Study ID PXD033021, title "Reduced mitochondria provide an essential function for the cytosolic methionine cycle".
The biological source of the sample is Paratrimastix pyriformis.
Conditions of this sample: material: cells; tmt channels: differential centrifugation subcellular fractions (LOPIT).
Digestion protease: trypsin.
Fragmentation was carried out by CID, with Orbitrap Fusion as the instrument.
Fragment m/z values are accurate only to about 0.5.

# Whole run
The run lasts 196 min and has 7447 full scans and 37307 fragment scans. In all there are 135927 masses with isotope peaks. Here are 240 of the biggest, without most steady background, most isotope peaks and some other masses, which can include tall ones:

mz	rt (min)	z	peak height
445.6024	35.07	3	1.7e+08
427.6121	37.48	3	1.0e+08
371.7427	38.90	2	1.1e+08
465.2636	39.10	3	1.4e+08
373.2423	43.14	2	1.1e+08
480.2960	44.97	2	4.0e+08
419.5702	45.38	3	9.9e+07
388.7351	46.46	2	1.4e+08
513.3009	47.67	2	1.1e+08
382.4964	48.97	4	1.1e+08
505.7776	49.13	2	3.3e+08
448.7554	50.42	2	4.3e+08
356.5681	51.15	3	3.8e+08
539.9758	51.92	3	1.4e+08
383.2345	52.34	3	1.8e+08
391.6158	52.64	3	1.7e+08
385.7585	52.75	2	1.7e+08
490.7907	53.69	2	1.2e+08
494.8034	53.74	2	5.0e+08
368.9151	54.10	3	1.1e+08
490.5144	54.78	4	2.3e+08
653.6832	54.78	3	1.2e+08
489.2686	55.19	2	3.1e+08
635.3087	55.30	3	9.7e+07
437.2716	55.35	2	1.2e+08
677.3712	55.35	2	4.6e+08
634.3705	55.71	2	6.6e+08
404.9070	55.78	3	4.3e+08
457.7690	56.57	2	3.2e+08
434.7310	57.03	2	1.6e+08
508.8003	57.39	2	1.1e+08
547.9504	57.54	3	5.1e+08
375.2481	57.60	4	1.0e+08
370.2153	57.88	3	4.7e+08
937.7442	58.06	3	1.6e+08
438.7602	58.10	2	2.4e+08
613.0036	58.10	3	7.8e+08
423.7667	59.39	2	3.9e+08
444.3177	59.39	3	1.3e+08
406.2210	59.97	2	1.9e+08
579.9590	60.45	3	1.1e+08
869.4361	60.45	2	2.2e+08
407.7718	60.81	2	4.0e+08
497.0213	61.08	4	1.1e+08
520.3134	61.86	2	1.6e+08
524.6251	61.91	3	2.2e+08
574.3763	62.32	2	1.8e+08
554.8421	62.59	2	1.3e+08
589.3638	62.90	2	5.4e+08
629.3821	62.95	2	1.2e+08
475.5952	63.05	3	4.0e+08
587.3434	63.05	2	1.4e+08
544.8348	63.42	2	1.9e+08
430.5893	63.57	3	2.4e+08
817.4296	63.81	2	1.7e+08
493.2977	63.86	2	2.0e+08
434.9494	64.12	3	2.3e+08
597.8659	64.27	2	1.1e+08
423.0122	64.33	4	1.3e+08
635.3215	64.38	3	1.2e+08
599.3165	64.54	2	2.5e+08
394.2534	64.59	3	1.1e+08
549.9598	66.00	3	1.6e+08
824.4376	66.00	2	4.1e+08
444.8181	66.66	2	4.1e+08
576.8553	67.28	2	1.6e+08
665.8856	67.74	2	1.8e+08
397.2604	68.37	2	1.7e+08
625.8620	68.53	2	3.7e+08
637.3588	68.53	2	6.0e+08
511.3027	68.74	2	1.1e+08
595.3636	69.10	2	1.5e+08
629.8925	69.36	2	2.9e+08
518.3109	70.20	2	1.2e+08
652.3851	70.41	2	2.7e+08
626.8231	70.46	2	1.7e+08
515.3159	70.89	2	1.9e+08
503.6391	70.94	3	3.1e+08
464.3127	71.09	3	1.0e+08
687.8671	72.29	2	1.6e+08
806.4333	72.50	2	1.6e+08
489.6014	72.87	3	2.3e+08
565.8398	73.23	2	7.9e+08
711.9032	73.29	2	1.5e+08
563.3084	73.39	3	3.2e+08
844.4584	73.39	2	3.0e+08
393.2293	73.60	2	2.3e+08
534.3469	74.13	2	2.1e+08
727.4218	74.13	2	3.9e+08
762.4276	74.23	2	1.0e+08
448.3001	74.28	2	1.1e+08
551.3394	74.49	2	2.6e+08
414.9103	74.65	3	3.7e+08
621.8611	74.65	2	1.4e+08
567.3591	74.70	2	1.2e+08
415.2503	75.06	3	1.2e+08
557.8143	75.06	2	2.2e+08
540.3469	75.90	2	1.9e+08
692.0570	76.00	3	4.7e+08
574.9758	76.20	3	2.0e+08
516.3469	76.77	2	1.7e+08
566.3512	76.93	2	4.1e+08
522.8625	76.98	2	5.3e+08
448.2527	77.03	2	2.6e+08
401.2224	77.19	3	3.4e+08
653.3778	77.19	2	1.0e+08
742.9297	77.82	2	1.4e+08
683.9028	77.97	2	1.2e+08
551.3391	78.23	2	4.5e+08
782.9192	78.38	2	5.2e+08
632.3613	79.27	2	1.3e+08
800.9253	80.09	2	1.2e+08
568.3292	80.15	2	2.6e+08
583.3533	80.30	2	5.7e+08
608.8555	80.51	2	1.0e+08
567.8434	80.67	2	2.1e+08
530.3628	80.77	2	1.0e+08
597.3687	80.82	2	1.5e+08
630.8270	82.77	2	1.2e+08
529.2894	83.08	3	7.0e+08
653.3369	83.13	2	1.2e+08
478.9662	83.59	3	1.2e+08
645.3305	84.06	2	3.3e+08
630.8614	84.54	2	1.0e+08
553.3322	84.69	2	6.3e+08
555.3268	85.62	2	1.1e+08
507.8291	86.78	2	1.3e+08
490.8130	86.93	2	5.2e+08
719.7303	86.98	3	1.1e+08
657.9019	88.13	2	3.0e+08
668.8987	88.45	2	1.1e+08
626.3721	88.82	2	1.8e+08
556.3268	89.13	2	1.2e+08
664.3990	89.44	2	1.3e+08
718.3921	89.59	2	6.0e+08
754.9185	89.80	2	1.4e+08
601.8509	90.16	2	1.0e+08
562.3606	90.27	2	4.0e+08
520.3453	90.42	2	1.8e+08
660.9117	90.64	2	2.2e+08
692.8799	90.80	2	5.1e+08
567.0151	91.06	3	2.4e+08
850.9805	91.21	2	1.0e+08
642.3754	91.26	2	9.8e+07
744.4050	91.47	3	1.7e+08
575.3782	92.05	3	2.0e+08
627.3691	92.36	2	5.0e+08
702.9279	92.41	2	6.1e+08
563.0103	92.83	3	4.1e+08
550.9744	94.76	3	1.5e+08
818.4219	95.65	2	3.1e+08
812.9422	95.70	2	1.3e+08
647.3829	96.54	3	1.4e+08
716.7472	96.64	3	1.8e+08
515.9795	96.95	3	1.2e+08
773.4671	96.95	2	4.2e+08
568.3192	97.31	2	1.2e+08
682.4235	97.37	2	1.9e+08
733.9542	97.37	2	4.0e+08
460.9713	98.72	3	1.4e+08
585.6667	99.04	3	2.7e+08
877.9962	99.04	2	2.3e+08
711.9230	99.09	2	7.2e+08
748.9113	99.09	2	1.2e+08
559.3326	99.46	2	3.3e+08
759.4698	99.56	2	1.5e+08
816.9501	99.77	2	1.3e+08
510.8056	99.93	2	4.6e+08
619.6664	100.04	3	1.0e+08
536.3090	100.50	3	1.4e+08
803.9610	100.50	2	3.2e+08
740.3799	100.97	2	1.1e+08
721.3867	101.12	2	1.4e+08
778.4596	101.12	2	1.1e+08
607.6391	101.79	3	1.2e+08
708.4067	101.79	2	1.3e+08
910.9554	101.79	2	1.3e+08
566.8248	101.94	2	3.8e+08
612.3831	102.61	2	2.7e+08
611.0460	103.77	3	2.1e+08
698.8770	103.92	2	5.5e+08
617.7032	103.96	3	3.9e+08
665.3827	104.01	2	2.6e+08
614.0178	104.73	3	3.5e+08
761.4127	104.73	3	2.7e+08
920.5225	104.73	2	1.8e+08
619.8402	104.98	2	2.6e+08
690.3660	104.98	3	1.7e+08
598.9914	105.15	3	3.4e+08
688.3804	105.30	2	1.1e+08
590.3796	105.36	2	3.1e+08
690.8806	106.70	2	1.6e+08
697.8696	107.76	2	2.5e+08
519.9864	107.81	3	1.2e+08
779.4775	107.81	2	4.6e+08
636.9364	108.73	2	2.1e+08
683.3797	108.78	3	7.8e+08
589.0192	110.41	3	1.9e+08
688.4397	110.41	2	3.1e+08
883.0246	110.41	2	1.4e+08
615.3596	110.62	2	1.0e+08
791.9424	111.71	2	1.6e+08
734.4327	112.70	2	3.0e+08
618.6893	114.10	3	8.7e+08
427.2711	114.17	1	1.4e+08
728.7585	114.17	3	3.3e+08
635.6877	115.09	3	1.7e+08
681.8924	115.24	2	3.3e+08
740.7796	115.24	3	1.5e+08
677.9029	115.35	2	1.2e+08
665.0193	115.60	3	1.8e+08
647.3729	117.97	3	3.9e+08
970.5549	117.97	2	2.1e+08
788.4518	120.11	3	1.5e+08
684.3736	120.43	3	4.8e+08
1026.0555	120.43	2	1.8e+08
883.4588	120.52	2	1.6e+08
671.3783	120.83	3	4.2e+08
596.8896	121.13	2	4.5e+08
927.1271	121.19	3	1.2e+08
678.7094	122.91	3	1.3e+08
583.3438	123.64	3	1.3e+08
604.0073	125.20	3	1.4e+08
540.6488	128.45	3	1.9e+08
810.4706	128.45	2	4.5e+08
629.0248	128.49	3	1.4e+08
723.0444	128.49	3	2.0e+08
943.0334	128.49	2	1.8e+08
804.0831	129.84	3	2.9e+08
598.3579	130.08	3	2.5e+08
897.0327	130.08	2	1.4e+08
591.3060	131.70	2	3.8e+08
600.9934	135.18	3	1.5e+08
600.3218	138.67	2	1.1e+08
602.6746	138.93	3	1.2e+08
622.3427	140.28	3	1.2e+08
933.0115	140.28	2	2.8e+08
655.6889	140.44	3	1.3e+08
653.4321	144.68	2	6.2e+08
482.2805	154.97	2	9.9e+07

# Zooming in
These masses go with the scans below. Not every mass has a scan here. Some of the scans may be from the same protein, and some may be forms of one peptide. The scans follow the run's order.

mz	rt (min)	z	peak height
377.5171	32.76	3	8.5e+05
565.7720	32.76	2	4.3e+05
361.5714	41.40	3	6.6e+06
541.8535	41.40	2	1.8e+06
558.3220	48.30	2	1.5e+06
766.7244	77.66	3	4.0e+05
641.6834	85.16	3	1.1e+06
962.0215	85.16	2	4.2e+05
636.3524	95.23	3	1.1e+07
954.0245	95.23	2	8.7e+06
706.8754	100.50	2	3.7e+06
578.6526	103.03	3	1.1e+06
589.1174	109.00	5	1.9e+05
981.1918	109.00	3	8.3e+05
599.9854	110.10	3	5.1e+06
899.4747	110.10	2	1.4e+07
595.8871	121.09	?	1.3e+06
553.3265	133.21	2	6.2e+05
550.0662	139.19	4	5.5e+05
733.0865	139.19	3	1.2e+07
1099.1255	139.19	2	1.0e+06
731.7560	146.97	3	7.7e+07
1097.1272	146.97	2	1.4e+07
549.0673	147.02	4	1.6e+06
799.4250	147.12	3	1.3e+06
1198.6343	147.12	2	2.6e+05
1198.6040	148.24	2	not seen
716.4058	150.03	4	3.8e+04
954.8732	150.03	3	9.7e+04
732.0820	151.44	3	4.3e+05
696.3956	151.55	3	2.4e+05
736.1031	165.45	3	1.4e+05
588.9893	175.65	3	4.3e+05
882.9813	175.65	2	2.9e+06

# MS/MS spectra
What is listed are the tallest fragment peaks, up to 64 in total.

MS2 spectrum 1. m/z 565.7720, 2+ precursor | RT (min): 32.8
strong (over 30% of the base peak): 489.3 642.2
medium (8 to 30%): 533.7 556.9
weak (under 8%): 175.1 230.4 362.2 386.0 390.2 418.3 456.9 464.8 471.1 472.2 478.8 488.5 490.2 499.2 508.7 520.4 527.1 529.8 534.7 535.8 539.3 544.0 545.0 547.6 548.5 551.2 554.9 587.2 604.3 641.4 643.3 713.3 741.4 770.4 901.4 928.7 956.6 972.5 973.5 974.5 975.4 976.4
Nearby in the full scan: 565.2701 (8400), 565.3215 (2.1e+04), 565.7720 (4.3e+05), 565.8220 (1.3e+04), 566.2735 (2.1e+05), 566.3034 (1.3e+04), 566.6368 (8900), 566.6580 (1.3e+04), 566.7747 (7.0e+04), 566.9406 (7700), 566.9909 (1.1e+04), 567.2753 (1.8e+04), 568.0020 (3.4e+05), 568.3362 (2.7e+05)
Peptide call: (tmt)-C(cam)HDAGWR
Estimated probability: 0.99
Protein: PH domain-containing protein (PAPYR_4931, A0ABQ8UIS6)
Matched peaks: 642.2 is b(3); 489.3 is y(4); 556.9 is prec-H2O 2+; 490.2 is y(4) 13C; 643.3 is b(3) 13C; 390.2 is b(1); 770.4 is b(5); 741.4 is y(6); 472.2 is y(4)-NH3; 713.3 is b(4); 604.3 is y(5); 175.1 is y(1); 499.2 is a(2); 362.2 is a(1); 418.3 is y(3)

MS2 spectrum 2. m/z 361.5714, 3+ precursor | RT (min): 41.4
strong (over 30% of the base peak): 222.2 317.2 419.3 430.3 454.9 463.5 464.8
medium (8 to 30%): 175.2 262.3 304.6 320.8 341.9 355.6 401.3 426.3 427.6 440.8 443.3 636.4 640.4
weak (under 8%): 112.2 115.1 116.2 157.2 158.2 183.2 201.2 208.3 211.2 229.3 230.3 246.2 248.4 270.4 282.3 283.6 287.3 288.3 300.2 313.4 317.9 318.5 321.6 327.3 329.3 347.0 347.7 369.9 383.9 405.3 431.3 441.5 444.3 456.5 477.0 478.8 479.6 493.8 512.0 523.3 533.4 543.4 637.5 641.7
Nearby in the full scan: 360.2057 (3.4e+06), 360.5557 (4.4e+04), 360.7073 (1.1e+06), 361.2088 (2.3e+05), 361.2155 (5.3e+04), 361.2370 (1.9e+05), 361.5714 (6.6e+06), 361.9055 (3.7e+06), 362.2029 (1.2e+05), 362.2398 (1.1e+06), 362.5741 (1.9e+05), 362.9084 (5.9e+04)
Peptide call: (tmt)-GRPLIAAR
Estimated probability: 0.99
Protein: PH domain-containing protein (PAPYR_4931, A0ABQ8UIS6)
Matched peaks: 454.9 is b(7) 2+; 222.2 is b(2) 2+; 317.2 is y(3); 430.3 is y(4); 419.3 is b(6) 2+; 640.4 is y(6); 426.3 is b(2)-NH3; 175.2 is y(1); 636.4 is b(4)-NH3; 320.8 is y(6) 2+; 355.6 is prec-H2O 3+; 443.3 is b(2); 431.3 is y(4) 13C; 327.3 is b(4) 2+; 543.4 is y(5); 246.2 is y(2); 287.3 is b(1); 444.3 is b(2) 13C; 637.5 is b(4)-NH3 13C; 300.2 is y(3)-NH3

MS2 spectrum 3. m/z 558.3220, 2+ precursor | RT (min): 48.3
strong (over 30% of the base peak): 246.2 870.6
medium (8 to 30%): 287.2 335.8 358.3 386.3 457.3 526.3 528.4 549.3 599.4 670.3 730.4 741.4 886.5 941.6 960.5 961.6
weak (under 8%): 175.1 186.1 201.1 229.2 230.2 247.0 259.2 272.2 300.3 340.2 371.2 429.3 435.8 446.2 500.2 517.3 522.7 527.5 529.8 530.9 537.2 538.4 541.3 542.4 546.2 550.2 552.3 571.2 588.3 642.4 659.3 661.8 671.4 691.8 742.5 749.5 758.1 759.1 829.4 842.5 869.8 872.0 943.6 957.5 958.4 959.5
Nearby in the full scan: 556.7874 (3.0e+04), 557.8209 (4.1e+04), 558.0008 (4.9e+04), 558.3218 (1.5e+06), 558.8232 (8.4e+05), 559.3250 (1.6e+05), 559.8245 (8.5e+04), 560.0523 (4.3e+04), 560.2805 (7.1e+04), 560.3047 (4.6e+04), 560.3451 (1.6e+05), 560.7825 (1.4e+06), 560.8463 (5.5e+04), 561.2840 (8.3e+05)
Peptide call: (tmt)-GVAAAAAEAR
Estimated probability: 0.99
Protein: Protein kinase domain-containing protein (PAPYR_4618, A0ABQ8UJD5)
Matched peaks: 870.6 is b(8); 246.2 is y(2); 741.4 is b(7); 670.3 is b(6); 730.4 is y(8); 549.3 is prec-H2O 2+; 599.4 is b(5); 386.3 is b(2); 941.6 is b(9); 528.4 is b(4); 457.3 is b(3); 358.3 is a(2); 287.2 is b(1); 229.2 is y(2)-NH3; 659.3 is y(7); 842.5 is a(8); 175.1 is y(1); 588.3 is y(6); 517.3 is y(5); 829.4 is y(9); 446.2 is y(4); 742.5 is b(7) 13C; 671.4 is b(6) 13C

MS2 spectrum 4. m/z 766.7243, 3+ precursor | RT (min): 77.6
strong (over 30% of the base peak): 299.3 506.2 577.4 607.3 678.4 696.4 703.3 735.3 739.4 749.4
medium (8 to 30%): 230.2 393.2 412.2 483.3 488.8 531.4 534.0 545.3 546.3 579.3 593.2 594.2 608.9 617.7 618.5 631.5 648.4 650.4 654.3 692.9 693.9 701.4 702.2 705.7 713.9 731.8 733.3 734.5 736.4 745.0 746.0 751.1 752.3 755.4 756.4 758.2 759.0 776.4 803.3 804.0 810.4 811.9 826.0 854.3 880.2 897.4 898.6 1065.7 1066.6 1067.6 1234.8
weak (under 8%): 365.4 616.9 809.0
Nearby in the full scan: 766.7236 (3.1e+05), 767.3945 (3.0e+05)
Peptide call: (tmt)-DVTPPASPAPVSAQGTPM(ox)SSR
Estimated probability: 0.90
Protein: PH domain-containing protein (PAPYR_4931, A0ABQ8UIS6)
Matched peaks: 739.4 is b(5); 617.7 is y(12) 2+; 593.2 is y(5); 701.4 is y(14) 2+ or b(13)-H2O 2+; 1065.7 is b(9); 897.4 is b(7); 803.3 is b(15) 2+; 751.1 is y(7); 745.0 is y(15) 2+; 631.5 is b(11) 2+; 810.4 is b(6); 733.3 is y(7)-H2O; 545.3 is b(3); 1066.6 is b(9) 13C

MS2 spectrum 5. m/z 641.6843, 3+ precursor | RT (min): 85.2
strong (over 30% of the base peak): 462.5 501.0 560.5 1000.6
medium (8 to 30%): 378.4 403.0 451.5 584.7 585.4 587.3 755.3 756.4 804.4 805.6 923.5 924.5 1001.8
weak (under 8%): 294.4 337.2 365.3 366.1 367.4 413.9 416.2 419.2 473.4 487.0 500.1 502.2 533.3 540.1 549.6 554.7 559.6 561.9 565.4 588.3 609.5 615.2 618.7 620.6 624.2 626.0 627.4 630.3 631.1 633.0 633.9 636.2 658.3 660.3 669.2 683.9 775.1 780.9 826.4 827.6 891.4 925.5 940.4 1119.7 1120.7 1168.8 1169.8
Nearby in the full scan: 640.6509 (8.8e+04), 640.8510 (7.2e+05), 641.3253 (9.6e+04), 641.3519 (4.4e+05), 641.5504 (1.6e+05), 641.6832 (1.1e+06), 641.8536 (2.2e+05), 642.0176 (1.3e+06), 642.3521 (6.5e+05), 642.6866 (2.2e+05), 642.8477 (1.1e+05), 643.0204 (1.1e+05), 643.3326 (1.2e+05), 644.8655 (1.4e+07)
Peptide call: (tmt)-TAYAPAPVPAPAPAPM(ox)R
Estimated probability: 0.99
Protein: PH domain-containing protein (PAPYR_4931, A0ABQ8UIS6)
Matched peaks: 462.5 is y(9) 2+; 501.0 is b(8) 2+; 560.5 is y(11) 2+; 1000.6 is b(8); 804.4 is b(6); 923.5 is y(9); 451.5 is b(7) 2+; 378.4 is y(7) 2+; 755.3 is y(7); 924.5 is y(9) 13C; 805.6 is b(6) 13C; 587.3 is y(5); 756.4 is y(7) 13C; 584.7 is b(10) 2+; 403.0 is b(6) 2+; 549.6 is b(9) 2+; 294.4 is y(5) 2+; 565.4 is b(3); 588.3 is y(5) 13C; 826.4 is y(8); 827.6 is y(8) 13C

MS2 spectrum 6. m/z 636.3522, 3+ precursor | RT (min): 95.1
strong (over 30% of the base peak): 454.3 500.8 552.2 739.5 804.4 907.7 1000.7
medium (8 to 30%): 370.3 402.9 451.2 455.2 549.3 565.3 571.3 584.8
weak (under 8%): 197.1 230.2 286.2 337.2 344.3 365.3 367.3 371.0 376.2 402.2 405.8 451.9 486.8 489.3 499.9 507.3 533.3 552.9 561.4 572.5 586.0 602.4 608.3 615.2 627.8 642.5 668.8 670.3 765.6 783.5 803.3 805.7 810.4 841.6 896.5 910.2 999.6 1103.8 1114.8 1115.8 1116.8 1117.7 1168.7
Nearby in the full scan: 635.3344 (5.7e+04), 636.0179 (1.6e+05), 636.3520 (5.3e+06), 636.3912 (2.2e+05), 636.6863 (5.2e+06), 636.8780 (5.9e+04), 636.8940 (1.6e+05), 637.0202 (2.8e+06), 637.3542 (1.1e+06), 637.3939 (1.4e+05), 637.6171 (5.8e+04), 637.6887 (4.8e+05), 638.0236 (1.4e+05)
Against scan 5, this peptide measures about 16.00 Da lighter. Shared peaks include that scan's b(3), b(6), b(6) 2+, b(7) 2+, b(8), b(8) 2+, b(9) 2+ and b(10) 2+. Shifted by that mass, divided by the ion's charge: scan 5's y(5) to 571.3, y(5) 2+ to 286.2, y(7) to 739.5, y(7) 2+ to 370.3, y(8) to 810.4.
Peptide call: (tmt)-TAYAPAPVPAPAPAPMR
Estimated probability: 0.99
Protein: PH domain-containing protein (PAPYR_4931, A0ABQ8UIS6)
Matched peaks: 454.3 is y(9) 2+; 907.7 is y(9); 1000.7 is b(8); 500.8 is b(8) 2+; 804.4 is b(6); 552.2 is y(11) 2+; 739.5 is y(7); 451.2 is b(7) 2+; 370.3 is y(7) 2+; 584.8 is b(10) 2+; 402.9 is b(6) 2+; 571.3 is y(5); 565.3 is b(3); 549.3 is b(9) 2+; 367.3 is b(5) 2+; 1103.8 is y(11); 286.2 is y(5) 2+; 608.3 is a(4); 1168.7 is b(10); 810.4 is y(8); 572.5 is y(5) 13C

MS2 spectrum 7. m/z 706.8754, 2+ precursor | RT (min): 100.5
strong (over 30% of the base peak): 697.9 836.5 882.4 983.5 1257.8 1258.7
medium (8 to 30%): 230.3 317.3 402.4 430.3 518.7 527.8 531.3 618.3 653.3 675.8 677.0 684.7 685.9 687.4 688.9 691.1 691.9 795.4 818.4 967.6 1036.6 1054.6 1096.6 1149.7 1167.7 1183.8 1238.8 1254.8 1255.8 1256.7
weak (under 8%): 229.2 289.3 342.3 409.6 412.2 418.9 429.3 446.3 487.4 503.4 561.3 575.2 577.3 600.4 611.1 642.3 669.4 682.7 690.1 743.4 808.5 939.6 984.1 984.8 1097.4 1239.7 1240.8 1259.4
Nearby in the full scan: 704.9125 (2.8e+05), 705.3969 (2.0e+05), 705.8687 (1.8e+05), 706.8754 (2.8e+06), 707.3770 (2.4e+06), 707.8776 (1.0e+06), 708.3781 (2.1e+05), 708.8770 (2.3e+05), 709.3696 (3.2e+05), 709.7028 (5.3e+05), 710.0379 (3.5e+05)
Peptide call: (tmt)-SLTSSMMSLAR
Estimated probability: 0.99
Protein: PH domain-containing protein (PAPYR_4931, A0ABQ8UIS6)
Matched peaks: 697.9 is prec-H2O 2+; 983.5 is y(9); 836.5 is b(6); 882.4 is y(8); 1096.6 is y(10); 1238.8 is b(10); 1054.6 is b(8); 967.6 is b(7); 430.3 is b(2); 317.3 is b(1); 531.3 is b(3); 1036.6 is b(8)-H2O; 687.4 is b(5)-H2O; 1167.7 is b(9); 1149.7 is b(9)-H2O; 618.3 is b(4); 402.4 is a(2); 795.4 is y(7); 818.4 is b(6)-H2O; 446.3 is y(4); 577.3 is y(5); 429.3 is y(4)-NH3; 600.4 is b(4)-H2O; 1239.7 is b(10) 13C; 503.4 is a(3); 808.5 is a(6); 342.3 is y(3)-NH3; 939.6 is a(7); 229.2 is y(2)-NH3; 412.2 is b(2)-H2O

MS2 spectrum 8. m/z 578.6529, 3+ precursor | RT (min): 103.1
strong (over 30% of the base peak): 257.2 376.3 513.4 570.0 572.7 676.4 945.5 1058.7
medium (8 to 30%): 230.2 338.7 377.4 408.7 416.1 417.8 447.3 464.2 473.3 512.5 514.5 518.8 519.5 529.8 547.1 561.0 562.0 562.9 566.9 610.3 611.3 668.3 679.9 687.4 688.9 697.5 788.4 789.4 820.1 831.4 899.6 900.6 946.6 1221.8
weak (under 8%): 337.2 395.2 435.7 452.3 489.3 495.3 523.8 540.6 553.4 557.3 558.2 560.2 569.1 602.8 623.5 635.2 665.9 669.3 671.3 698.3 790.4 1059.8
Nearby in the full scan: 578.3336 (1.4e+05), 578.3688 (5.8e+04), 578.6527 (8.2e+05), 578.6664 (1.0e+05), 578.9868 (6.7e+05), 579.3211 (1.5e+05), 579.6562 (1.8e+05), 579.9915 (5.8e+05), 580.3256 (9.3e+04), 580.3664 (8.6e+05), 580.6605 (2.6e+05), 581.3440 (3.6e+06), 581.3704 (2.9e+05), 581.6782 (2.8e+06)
Peptide call: (tmt)-SFFGYNLYHK(tmt)
Estimated probability: 0.99
Protein: Dipeptidyl peptidase 1 (PAPYR_3693, A0ABQ8UM83)
Matched peaks: 513.4 is y(2); 572.7 is prec-H2O 3+; 676.4 is y(3); 376.3 is y(1); 945.5 is b(6); 257.2 is y(2) 2+; 1058.7 is b(7); 668.3 is b(4); 679.9 is b(9) 2+; 1221.8 is b(8); 529.8 is b(7) 2+; 338.7 is y(3) 2+; 831.4 is b(5); 789.4 is y(4); 611.3 is b(3); 514.5 is y(2) 13C; 416.1 is b(5) 2+; 946.6 is b(6) 13C; 464.2 is b(2) or b(6)-H2O 2+; 473.3 is b(6) 2+ or y(9) 3+; 377.4 is y(1) 13C; 395.2 is y(4) 2+; 452.3 is y(5) 2+; 553.4 is y(7)-H2O 2+; 1059.8 is b(7) 13C; 790.4 is y(4) 13C; 669.3 is b(4) 13C; 495.3 is y(2)-H2O

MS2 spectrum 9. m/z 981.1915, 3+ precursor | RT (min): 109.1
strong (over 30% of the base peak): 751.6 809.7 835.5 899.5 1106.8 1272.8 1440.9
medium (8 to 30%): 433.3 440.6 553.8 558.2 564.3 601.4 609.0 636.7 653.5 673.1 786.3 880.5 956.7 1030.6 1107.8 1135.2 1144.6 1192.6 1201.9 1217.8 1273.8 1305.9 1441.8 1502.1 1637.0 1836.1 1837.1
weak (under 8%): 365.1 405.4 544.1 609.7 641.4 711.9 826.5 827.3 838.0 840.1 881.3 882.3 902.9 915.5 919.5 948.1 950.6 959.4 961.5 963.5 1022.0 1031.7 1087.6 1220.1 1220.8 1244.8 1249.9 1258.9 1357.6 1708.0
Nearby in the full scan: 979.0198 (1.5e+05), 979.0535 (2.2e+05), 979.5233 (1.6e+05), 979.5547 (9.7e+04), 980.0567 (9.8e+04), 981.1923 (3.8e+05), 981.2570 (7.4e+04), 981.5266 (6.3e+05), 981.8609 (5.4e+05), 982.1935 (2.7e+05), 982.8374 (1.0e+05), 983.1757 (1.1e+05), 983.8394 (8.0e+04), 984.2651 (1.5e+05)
Peptide call: (tmt)-NVDDLLMGGGAPAPVAQPEAPAHAGK(tmt)
Estimated probability: 0.99
Protein: 60S acidic ribosomal protein P1 (PAPYR_11748, A0ABQ8U5K9)
Matched peaks: 1106.8 is y(9); 1272.8 is b(11); 809.7 is y(6); 1440.9 is b(13); 835.5 is y(15) 2+; 899.5 is b(6) or y(17) 2+; 751.6 is y(13) 2+; 1030.6 is b(7); 553.8 is y(9) 2+; 1836.1 is b(17); 1273.8 is b(11) 13C; 558.2 is b(3); 1217.8 is y(10)-NH3; 1305.9 is y(11); 1502.1 is y(13); 433.3 is y(2); 1441.8 is b(13) 13C; 1144.6 is b(9); 786.3 is b(5); 1135.2 is y(22) 2+; 1107.8 is y(9) 13C; 956.7 is y(19) 2+; 1637.0 is b(15); 653.5 is y(11) 2+; 1837.1 is b(17) 13C; 1201.9 is b(10); 601.4 is b(10) 2+; 1192.6 is y(23) 2+; 880.5 is y(7); 1022.0 is y(20) 2+; 826.5 is y(15)-H2O 2+; 405.4 is y(6) 2+; 711.9 is b(13)-H2O 2+; 881.3 is y(7) 13C; 1244.8 is a(11); 641.4 is y(4); 1220.1 is b(23) 2+; 1708.0 is b(16); 1087.6 is b(8)

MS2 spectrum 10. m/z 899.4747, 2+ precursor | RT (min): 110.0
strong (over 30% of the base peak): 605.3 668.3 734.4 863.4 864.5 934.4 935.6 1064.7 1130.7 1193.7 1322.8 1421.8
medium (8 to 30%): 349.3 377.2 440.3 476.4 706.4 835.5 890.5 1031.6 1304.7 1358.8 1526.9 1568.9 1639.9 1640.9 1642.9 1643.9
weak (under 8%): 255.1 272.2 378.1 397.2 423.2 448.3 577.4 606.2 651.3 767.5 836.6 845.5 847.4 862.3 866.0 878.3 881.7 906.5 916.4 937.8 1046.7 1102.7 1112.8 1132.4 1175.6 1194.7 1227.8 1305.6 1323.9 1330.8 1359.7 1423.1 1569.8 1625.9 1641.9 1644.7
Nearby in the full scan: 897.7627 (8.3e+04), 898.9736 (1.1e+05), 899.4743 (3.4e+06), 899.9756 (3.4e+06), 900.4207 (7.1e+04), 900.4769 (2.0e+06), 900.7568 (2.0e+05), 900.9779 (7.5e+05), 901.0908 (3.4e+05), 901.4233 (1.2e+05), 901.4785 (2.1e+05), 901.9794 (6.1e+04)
Peptide call: (tmt)-FVEEEAPVPMPAPR
Estimated probability: 0.99
Protein: PH domain-containing protein (PAPYR_4931, A0ABQ8UIS6)
Matched peaks: 864.5 is y(8); 935.6 is y(9); 863.4 is b(5); 934.4 is b(6); 1130.7 is b(8); 668.3 is y(6); 1421.8 is y(13); 1322.8 is y(12); 1064.7 is y(10); 1193.7 is y(11); 734.4 is b(4); 605.3 is b(3); 377.2 is b(1); 476.4 is b(2); 1358.8 is b(10); 890.5 is prec-H2O 2+; 440.3 is y(4); 835.5 is a(5); 1031.6 is b(7); 1304.7 is y(12)-H2O; 349.3 is a(1); 1526.9 is b(12); 706.4 is a(4); 1102.7 is a(8); 577.4 is a(3); 448.3 is a(2); 651.3 is y(6)-NH3; 423.2 is y(4)-NH3; 1175.6 is y(11)-H2O; 1323.9 is y(12) 13C; 1194.7 is y(11) 13C; 1046.7 is y(10)-H2O; 906.5 is a(6); 767.5 is y(7); 1330.8 is a(10); 272.2 is y(2); 255.1 is y(2)-NH3; 1359.7 is b(10) 13C; 847.4 is y(8)-NH3; 1112.8 is b(8)-H2O; 606.2 is b(3) 13C; 1227.8 is b(9); 845.5 is b(5)-H2O; 378.1 is b(1) 13C; 916.4 is b(6)-H2O; 1305.6 is y(12)-H2O 13C

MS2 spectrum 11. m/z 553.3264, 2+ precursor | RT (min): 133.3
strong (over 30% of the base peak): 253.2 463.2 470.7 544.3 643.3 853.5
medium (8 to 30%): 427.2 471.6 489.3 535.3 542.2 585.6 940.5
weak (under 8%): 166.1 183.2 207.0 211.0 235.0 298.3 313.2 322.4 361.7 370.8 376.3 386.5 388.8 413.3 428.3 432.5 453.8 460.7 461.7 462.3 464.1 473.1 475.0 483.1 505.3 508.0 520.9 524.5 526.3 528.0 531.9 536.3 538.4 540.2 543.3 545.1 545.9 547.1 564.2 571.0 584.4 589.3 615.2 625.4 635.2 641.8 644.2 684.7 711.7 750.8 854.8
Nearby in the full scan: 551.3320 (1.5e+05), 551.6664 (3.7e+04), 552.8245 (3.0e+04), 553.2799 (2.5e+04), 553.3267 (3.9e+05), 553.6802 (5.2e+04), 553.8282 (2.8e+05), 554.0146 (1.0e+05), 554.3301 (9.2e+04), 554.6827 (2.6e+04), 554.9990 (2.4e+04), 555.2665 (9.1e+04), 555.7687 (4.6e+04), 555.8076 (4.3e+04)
Peptide call: (tmt)-AGIATPISF
Estimated probability: 0.99
Protein: Protein kinase domain-containing protein (PAPYR_4618, A0ABQ8UJD5)
Matched peaks: 643.3 is b(5); 463.2 is y(4); 853.5 is b(7); 544.3 is prec-H2O 2+; 253.2 is y(2); 940.5 is b(8); 542.2 is b(4); 166.1 is y(1); 564.2 is y(5); 464.1 is y(4) 13C; 644.2 is b(5) 13C; 635.2 is y(6); 625.4 is b(5)-H2O; 543.3 is b(4) 13C

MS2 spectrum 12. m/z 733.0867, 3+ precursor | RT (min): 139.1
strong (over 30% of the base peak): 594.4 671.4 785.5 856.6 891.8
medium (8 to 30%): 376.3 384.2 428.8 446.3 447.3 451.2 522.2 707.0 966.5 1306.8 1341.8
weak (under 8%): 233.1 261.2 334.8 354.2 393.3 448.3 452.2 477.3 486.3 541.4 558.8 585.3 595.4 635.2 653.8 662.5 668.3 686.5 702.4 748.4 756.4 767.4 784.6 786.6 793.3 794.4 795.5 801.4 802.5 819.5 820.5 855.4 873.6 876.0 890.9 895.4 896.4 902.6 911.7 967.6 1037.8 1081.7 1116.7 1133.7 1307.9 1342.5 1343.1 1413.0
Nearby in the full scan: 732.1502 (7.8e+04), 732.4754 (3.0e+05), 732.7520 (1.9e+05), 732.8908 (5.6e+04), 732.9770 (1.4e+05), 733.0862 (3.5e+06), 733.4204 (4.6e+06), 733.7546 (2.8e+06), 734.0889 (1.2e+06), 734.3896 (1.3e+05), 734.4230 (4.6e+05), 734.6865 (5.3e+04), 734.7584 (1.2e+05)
Peptide call: (tmt)-AANVTVAPYW(kyn)PSLFAK(tmt)
Estimated probability: 0.90
Protein: 60S acidic ribosomal protein P1 (PAPYR_11748, A0ABQ8U5K9)
Matched peaks: 856.6 is b(7) or y(13) 2+; 891.8 is y(6); 671.4 is y(9) 2+; 785.5 is b(6); 594.4 is y(3); 446.3 is y(6) 2+; 707.0 is y(10) 2+; 376.3 is y(1); 1306.8 is b(10); 1341.8 is y(9); 428.8 is b(7) 2+; 1116.7 is b(9); 541.4 is y(7) 2+; 686.5 is b(5); 702.4 is b(11) 2+; 911.7 is b(15) 2+; 786.6 is b(6) 13C; 1081.7 is y(7); 595.4 is y(3) 13C; 477.3 is b(8) 2+; 585.3 is b(4); 662.5 is y(9)-H2O 2+; 876.0 is b(14) 2+; 558.8 is b(9) 2+; 486.3 is b(3); 873.6 is y(6)-H2O; 1307.9 is b(10) 13C; 1413.0 is y(10)

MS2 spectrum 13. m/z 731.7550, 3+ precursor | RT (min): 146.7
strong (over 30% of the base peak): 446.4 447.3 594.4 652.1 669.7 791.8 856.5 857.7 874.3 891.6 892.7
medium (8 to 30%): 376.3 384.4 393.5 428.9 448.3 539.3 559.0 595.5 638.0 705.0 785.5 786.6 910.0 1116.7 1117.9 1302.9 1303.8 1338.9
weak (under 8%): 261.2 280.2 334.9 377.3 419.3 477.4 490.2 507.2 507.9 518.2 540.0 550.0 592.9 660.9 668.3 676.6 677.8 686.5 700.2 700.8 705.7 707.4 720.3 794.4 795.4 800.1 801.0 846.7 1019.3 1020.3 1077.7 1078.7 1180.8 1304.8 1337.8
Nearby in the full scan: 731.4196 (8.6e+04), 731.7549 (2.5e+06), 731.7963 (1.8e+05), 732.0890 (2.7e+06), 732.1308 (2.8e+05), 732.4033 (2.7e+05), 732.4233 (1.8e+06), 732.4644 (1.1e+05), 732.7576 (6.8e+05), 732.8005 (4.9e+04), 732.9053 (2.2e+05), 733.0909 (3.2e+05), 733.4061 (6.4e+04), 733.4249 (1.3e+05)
Relative to scan 12, the neutral mass is about 4.00 Da lighter. Shared peaks include that scan's b(7) 2+, b(8) 2+, b(9), b(9) 2+, y(1), y(3), y(6) and y(6) 2+. Shifted by that mass, divided by the ion's charge: scan 12's b(10) to 1302.9, b(14) 2+ to 874.3, b(15) 2+ to 910.0, y(7) to 1077.7, y(7) 2+ to 539.3.
Peptide call: (tmt)-AANVTVAPYWPSLFAK(tmt)
Estimated probability: 0.99
Protein: 60S acidic ribosomal protein P1 (PAPYR_11748, A0ABQ8U5K9)
Matched peaks: 669.7 is y(9) 2+; 652.1 is b(10) 2+; 891.6 is y(6); 856.5 is b(7); 594.4 is y(3); 447.3 is y(2); 874.3 is b(14) 2+; 892.7 is y(6) 13C; 857.7 is b(7) 13C; 446.4 is y(6) 2+; 910.0 is b(15) 2+; 559.0 is b(9) 2+; 376.3 is y(1); 428.9 is b(7) 2+; 1116.7 is b(9); 785.5 is b(6); 595.5 is y(3) 13C; 1302.9 is b(10); 705.0 is y(10) 2+; 1117.9 is b(9) 13C; 539.3 is y(7) 2+; 786.6 is b(6) 13C; 448.3 is y(2) 13C; 393.5 is b(6) 2+; 1337.8 is y(9); 477.4 is b(8) 2+; 686.5 is b(5); 1077.7 is y(7); 668.3 is b(5)-H2O; 794.4 is y(5); 707.4 is y(4); 377.3 is y(1) 13C; 1078.7 is y(7) 13C; 550.0 is b(9)-H2O 2+

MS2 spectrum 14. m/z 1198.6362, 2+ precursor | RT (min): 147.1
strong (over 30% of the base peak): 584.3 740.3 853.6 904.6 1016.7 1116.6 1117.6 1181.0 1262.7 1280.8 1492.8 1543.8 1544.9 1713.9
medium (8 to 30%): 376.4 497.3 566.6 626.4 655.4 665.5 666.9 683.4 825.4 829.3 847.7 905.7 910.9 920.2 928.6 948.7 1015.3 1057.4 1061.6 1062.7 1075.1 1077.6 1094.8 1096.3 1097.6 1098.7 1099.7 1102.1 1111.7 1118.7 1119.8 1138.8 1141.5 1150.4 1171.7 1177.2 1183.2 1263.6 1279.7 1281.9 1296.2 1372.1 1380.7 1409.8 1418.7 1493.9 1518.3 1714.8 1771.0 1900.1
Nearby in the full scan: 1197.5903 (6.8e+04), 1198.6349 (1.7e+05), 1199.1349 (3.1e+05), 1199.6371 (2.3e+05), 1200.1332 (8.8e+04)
Peptide call: (tmt)-GPISVGIYTYPDFMSYK(tmt)
Estimated probability: 0.99
Protein: Dipeptidyl peptidase 1 (PAPYR_3693, A0ABQ8UM83)
Matched peaks: 1116.6 is y(7); 1280.8 is b(10); 1713.9 is y(12); 584.3 is b(4); 904.6 is y(5); 853.6 is b(7); 1543.8 is y(10); 1016.7 is b(8); 1262.7 is y(8)-NH3 or b(10)-H2O; 1492.8 is b(12); 740.3 is b(6) or y(4)-NH3; 1544.9 is y(10) 13C; 1380.7 is y(9); 1900.1 is y(14); 1279.7 is y(8); 1099.7 is b(9)-H2O; 905.7 is y(5) 13C; 497.3 is b(3); 683.4 is b(5); 626.4 is y(3); 1281.9 is b(10) 13C; 1714.8 is y(12) 13C; 655.4 is a(5); 1771.0 is b(14); 1493.9 is b(12) 13C; 665.5 is b(5)-H2O; 376.4 is y(1)

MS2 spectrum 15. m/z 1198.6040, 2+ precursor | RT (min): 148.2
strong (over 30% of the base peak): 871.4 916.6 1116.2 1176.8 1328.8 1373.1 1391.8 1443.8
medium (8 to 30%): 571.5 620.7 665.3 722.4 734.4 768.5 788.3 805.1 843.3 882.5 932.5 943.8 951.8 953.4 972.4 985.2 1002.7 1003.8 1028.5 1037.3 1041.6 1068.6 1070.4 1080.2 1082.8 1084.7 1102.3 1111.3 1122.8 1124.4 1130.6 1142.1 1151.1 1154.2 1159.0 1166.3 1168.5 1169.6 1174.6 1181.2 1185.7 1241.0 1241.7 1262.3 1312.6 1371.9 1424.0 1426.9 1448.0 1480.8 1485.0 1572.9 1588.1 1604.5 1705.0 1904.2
Peptide call: (tmt)-K(tmt)EEAPAEDDGGALGGLFDF
Estimated probability: 0.90
Protein: 60S acidic ribosomal protein P1 (PAPYR_11748, A0ABQ8U5K9)
Matched peaks: 1116.2 is b(18) 2+; 1443.8 is b(9); 1328.8 is b(8); 871.4 is b(13) 2+; 916.6 is b(4); 953.4 is y(10); 1185.7 is a(7); 1084.7 is b(6); 1068.6 is y(11); 1480.8 is y(15); 985.2 is b(16) 2+; 768.5 is y(7); 1426.9 is b(9)-NH3; 1312.6 is y(13)

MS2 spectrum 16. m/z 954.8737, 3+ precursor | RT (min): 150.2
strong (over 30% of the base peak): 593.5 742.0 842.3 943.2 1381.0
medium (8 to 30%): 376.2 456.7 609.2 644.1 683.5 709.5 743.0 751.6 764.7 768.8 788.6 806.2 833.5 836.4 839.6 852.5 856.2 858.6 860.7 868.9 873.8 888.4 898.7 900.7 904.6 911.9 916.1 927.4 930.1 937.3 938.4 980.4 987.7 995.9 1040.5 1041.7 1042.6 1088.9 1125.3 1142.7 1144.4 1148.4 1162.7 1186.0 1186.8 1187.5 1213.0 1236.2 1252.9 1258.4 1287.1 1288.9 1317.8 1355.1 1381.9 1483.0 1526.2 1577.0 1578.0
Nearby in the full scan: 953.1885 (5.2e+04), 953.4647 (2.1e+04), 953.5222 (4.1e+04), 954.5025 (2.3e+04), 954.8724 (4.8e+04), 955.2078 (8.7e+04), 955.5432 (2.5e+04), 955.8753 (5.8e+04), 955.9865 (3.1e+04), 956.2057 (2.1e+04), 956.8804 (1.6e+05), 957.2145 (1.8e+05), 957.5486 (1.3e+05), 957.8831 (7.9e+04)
Peptide call: (tmt)-LIVNWGEPIEPVTPTPDQLGTK(tmt)
Estimated probability: 0.90
Protein: Protein kinase domain-containing protein (PAPYR_4618, A0ABQ8UJD5)
Matched peaks: 742.0 is y(12) 2+; 1381.0 is b(10); 593.5 is y(9) 2+; 1041.7 is b(7); 911.9 is y(15) 2+; 1186.0 is y(9); 987.7 is y(7); 1088.9 is y(8) or y(18)-H2O 2+; 644.1 is y(10) 2+; 1381.9 is b(10) 13C; 1042.6 is b(7) 13C; 1483.0 is y(12); 839.6 is b(13) 2+; 888.4 is b(14) 2+; 1577.0 is b(12); 1578.0 is b(12) 13C; 1287.1 is y(10)

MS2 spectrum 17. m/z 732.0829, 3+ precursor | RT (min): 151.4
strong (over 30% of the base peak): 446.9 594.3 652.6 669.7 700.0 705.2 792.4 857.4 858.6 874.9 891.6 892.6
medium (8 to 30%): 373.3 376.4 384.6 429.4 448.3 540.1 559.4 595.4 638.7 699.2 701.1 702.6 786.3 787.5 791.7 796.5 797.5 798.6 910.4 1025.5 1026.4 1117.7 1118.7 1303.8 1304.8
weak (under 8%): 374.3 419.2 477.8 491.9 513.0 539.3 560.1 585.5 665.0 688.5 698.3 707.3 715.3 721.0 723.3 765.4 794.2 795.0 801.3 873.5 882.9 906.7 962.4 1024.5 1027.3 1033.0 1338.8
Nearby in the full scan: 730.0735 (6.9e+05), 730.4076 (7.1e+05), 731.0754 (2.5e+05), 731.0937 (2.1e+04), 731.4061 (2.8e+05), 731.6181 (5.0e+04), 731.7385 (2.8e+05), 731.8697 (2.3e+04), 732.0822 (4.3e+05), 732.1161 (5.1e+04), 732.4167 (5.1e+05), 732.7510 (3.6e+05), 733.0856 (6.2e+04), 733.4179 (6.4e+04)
Against scan 13, this peptide measures about 0.98 Da heavier. Shared peaks include that scan's b(15) 2+, y(1), y(3), y(4), y(6), y(7) 2+, y(9) 2+ and y(10) 2+.
Peptide call: (tmt)-AAN(deam)VTVAPYWPSLFAK(tmt)
Estimated probability: 0.75
Competing matches: something else, 0.25
Protein: 60S acidic ribosomal protein P1 (PAPYR_11748, A0ABQ8U5K9), if the peptide is right
Matched peaks: 652.6 is b(10) 2+; 669.7 is y(9) 2+; 891.6 is y(6); 857.4 is b(7); 594.3 is y(3); 892.6 is y(6) 13C; 858.6 is b(7) 13C; 874.9 is b(14) 2+; 705.2 is y(10) 2+; 910.4 is b(15) 2+; 376.4 is y(1); 595.4 is y(3) 13C; 1303.8 is b(10); 786.3 is b(6); 1117.7 is b(9); 1304.8 is b(10) 13C; 559.4 is b(9) 2+; 429.4 is y(2)-H2O or b(7) 2+; 787.5 is b(6) 13C; 1118.7 is b(9) 13C; 477.8 is b(8) 2+; 539.3 is y(7) 2+; 707.3 is y(4); 873.5 is y(6)-H2O

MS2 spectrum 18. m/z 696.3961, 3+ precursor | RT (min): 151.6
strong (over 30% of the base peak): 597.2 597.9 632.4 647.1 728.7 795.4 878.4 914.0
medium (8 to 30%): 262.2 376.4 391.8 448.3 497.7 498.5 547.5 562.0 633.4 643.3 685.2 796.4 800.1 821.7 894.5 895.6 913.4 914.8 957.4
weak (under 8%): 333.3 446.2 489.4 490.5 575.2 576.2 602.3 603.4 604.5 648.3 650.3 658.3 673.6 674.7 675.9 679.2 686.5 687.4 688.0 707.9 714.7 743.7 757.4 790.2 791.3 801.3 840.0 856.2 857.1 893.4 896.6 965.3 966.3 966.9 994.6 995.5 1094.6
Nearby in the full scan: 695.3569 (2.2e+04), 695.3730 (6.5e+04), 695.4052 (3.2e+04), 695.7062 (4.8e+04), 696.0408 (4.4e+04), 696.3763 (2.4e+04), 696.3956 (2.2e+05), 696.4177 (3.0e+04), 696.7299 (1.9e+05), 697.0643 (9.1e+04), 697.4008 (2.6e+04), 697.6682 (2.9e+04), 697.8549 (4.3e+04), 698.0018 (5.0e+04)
Peptide call: (tmt)-LVDQPLVQAVYGELASR
Estimated probability: 0.99
Protein: Uncharacterized protein (PAPYR_2484, A0ABQ8URT1)
Matched peaks: 647.1 is b(10) 2+; 914.0 is b(15) 2+; 597.9 is b(9) 2+; 632.4 is y(6); 795.4 is y(7); 728.7 is b(11) 2+; 878.4 is b(14) 2+; 262.2 is y(2); 821.7 is b(13) 2+; 895.6 is b(6); 562.0 is b(8) 2+; 796.4 is y(7) 13C; 894.5 is y(8); 391.8 is b(5) 2+; 633.4 is y(6) 13C; 957.4 is b(16) 2+; 547.5 is y(10) 2+; 333.3 is y(3); 446.2 is y(4); 994.6 is b(7); 896.6 is b(6) 13C

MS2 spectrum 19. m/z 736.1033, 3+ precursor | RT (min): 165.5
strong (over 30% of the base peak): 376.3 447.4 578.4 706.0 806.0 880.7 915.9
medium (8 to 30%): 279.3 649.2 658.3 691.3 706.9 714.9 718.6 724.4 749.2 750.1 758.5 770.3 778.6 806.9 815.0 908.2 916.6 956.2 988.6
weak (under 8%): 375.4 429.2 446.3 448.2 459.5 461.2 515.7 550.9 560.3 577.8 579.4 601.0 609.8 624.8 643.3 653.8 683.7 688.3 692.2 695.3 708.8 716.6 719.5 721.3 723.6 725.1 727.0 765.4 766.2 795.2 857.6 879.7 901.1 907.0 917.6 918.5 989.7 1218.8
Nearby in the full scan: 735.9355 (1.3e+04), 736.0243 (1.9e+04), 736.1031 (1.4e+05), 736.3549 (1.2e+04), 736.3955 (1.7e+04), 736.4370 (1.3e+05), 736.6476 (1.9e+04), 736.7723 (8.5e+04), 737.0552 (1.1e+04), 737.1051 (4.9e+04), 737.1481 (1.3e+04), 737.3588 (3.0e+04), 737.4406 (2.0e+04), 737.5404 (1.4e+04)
Peptide call: (tmt)-LAGLSVFAPETLSLMAK(tmt)
Estimated probability: 0.99
Protein: Origin recognition complex subunit 1 (PAPYR_365, A0ABQ8UZX2)
Matched peaks: 806.0 is b(14)-H2O 2+; 880.7 is b(15) 2+; 706.0 is b(12)-H2O 2+; 915.9 is b(16) 2+; 578.4 is y(3); 376.3 is y(1); 447.4 is y(2); 988.6 is b(8); 815.0 is b(14) 2+; 778.6 is y(5); 714.9 is b(12) 2+; 658.3 is b(11) 2+; 758.5 is b(13) 2+; 609.8 is y(9) 2+; 446.3 is y(6) 2+; 989.7 is b(8) 13C; 1218.8 is y(9); 907.0 is b(16)-H2O 2+; 579.4 is y(3) 13C; 448.2 is y(2) 13C

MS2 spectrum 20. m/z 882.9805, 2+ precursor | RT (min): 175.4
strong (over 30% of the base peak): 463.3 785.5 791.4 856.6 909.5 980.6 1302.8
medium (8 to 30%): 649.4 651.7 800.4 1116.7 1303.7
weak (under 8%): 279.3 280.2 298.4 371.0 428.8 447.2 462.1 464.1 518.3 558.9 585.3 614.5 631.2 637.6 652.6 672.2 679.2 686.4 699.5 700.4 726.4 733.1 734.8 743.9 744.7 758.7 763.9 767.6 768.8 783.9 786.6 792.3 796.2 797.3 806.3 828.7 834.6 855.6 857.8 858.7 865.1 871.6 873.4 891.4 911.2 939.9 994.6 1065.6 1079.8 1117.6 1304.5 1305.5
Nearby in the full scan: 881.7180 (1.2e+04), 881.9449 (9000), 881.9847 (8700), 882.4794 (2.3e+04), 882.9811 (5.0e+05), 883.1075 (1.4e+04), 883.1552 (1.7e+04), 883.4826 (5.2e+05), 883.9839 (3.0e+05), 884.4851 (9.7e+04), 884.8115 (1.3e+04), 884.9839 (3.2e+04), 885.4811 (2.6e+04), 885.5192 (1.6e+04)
Against scan 13, the neutral mass is about 428.30 Da lighter. The peaks in common include that scan's b(5), b(6), b(7), b(9) and b(10). Moved by the same mass: scan 13's y(6) to 463.3 (y(4) here), y(7) to 649.4 (y(5) here), y(9) to 909.5 (y(7) here).
Peptide call: (tmt)-AANVTVAPYWPSLF
Estimated probability: 0.99
Protein: 60S acidic ribosomal protein P1 (PAPYR_11748, A0ABQ8U5K9)
Matched peaks: 1302.8 is b(10); 856.6 is b(7); 463.3 is y(4); 909.5 is y(7); 785.5 is b(6); 980.6 is y(8); 1116.7 is b(9); 649.4 is y(5); 1303.7 is b(10) 13C; 786.6 is b(6) 13C; 585.3 is b(4); 464.1 is y(4) 13C; 1117.6 is b(9) 13C; 767.6 is b(6)-H2O; 686.4 is b(5); 631.2 is y(5)-H2O; 768.8 is b(6)-H2O 13C

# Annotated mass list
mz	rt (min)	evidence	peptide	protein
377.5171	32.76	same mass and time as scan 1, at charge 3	(tmt)-C(cam)HDAGWR	PH domain-containing protein (A0ABQ8UIS6)
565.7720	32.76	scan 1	(tmt)-C(cam)HDAGWR	PH domain-containing protein (A0ABQ8UIS6)
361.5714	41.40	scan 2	(tmt)-GRPLIAAR	PH domain-containing protein (A0ABQ8UIS6)
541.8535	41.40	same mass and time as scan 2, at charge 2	(tmt)-GRPLIAAR	PH domain-containing protein (A0ABQ8UIS6)
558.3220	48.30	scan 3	(tmt)-GVAAAAAEAR	Protein kinase domain-containing protein (A0ABQ8UJD5)
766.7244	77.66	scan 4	(tmt)-DVTPPASPAPVSAQGTPM(ox)SSR	PH domain-containing protein (A0ABQ8UIS6)
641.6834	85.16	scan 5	(tmt)-TAYAPAPVPAPAPAPM(ox)R	PH domain-containing protein (A0ABQ8UIS6)
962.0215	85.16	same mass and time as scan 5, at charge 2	(tmt)-TAYAPAPVPAPAPAPM(ox)R	PH domain-containing protein (A0ABQ8UIS6)
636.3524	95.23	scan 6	(tmt)-TAYAPAPVPAPAPAPMR	PH domain-containing protein (A0ABQ8UIS6)
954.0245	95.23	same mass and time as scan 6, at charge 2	(tmt)-TAYAPAPVPAPAPAPMR	PH domain-containing protein (A0ABQ8UIS6)
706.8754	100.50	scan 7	(tmt)-SLTSSMMSLAR	PH domain-containing protein (A0ABQ8UIS6)
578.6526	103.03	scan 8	(tmt)-SFFGYNLYHK(tmt)	Dipeptidyl peptidase 1 (A0ABQ8UM83)
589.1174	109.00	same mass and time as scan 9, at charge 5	(tmt)-NVDDLLMGGGAPAPVAQPEAPAHAGK(tmt)	60S acidic ribosomal protein P1 (A0ABQ8U5K9)
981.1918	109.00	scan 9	(tmt)-NVDDLLMGGGAPAPVAQPEAPAHAGK(tmt)	60S acidic ribosomal protein P1 (A0ABQ8U5K9)
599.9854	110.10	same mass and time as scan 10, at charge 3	(tmt)-FVEEEAPVPMPAPR	PH domain-containing protein (A0ABQ8UIS6)
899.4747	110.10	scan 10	(tmt)-FVEEEAPVPMPAPR	PH domain-containing protein (A0ABQ8UIS6)
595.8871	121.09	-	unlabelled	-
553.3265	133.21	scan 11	(tmt)-AGIATPISF	Protein kinase domain-containing protein (A0ABQ8UJD5)
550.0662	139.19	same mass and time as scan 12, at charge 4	(tmt)-AANVTVAPYW(kyn)PSLFAK(tmt)	60S acidic ribosomal protein P1 (A0ABQ8U5K9)
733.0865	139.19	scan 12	(tmt)-AANVTVAPYW(kyn)PSLFAK(tmt)	60S acidic ribosomal protein P1 (A0ABQ8U5K9)
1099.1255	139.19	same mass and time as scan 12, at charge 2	(tmt)-AANVTVAPYW(kyn)PSLFAK(tmt)	60S acidic ribosomal protein P1 (A0ABQ8U5K9)
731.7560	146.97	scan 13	(tmt)-AANVTVAPYWPSLFAK(tmt)	60S acidic ribosomal protein P1 (A0ABQ8U5K9)
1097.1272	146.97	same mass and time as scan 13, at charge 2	(tmt)-AANVTVAPYWPSLFAK(tmt)	60S acidic ribosomal protein P1 (A0ABQ8U5K9)
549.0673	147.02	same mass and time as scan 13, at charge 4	(tmt)-AANVTVAPYWPSLFAK(tmt)	60S acidic ribosomal protein P1 (A0ABQ8U5K9)
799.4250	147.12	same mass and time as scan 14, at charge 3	(tmt)-GPISVGIYTYPDFMSYK(tmt)	Dipeptidyl peptidase 1 (A0ABQ8UM83)
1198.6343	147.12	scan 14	(tmt)-GPISVGIYTYPDFMSYK(tmt)	Dipeptidyl peptidase 1 (A0ABQ8UM83)
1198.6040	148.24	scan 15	(tmt)-K(tmt)EEAPAEDDGGALGGLFDF	60S acidic ribosomal protein P1 (A0ABQ8U5K9)
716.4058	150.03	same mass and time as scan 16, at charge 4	(tmt)-LIVNWGEPIEPVTPTPDQLGTK(tmt)	Protein kinase domain-containing protein (A0ABQ8UJD5)
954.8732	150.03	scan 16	(tmt)-LIVNWGEPIEPVTPTPDQLGTK(tmt)	Protein kinase domain-containing protein (A0ABQ8UJD5)
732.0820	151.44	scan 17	(tmt)-AAN(deam)VTVAPYWPSLFAK(tmt) (uncertain)	60S acidic ribosomal protein P1 (A0ABQ8U5K9), if the peptide is right
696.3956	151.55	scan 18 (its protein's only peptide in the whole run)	(tmt)-LVDQPLVQAVYGELASR	Uncharacterized protein (A0ABQ8URT1) (rests on one peptide)
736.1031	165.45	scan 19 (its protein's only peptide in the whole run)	(tmt)-LAGLSVFAPETLSLMAK(tmt)	Origin recognition complex subunit 1 (A0ABQ8UZX2) (rests on one peptide)
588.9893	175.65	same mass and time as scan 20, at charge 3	(tmt)-AANVTVAPYWPSLF	60S acidic ribosomal protein P1 (A0ABQ8U5K9)
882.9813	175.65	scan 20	(tmt)-AANVTVAPYWPSLF	60S acidic ribosomal protein P1 (A0ABQ8U5K9)

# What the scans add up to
- Scans 1, 2, 4, 5, 6, 7 and 10: 6 peptides of PH domain-containing protein (PAPYR_4931, A0ABQ8UIS6). These scans cover residues 235-266, 303-310, 314-330, 493-506 and 515-521 of its 525 residues.
- Scans 3, 11 and 16: 3 peptides of Protein kinase domain-containing protein (PAPYR_4618, A0ABQ8UJD5). These scans cover residues 28-49, 3057-3066 and 3772-3780 of its 3958 residues.
- Scans 8 and 14: 2 peptides of Dipeptidyl peptidase 1 (PAPYR_3693, A0ABQ8UM83). These scans cover residues 98-107 and 429-445 of its 641 residues.
- Scans 9, 12, 13, 15 and 20: 4 peptides of 60S acidic ribosomal protein P1 (PAPYR_11748, A0ABQ8U5K9). These scans cover residues 34-49, 55-80 and 96-114 of its 114 residues. Scan 17 may belong here too.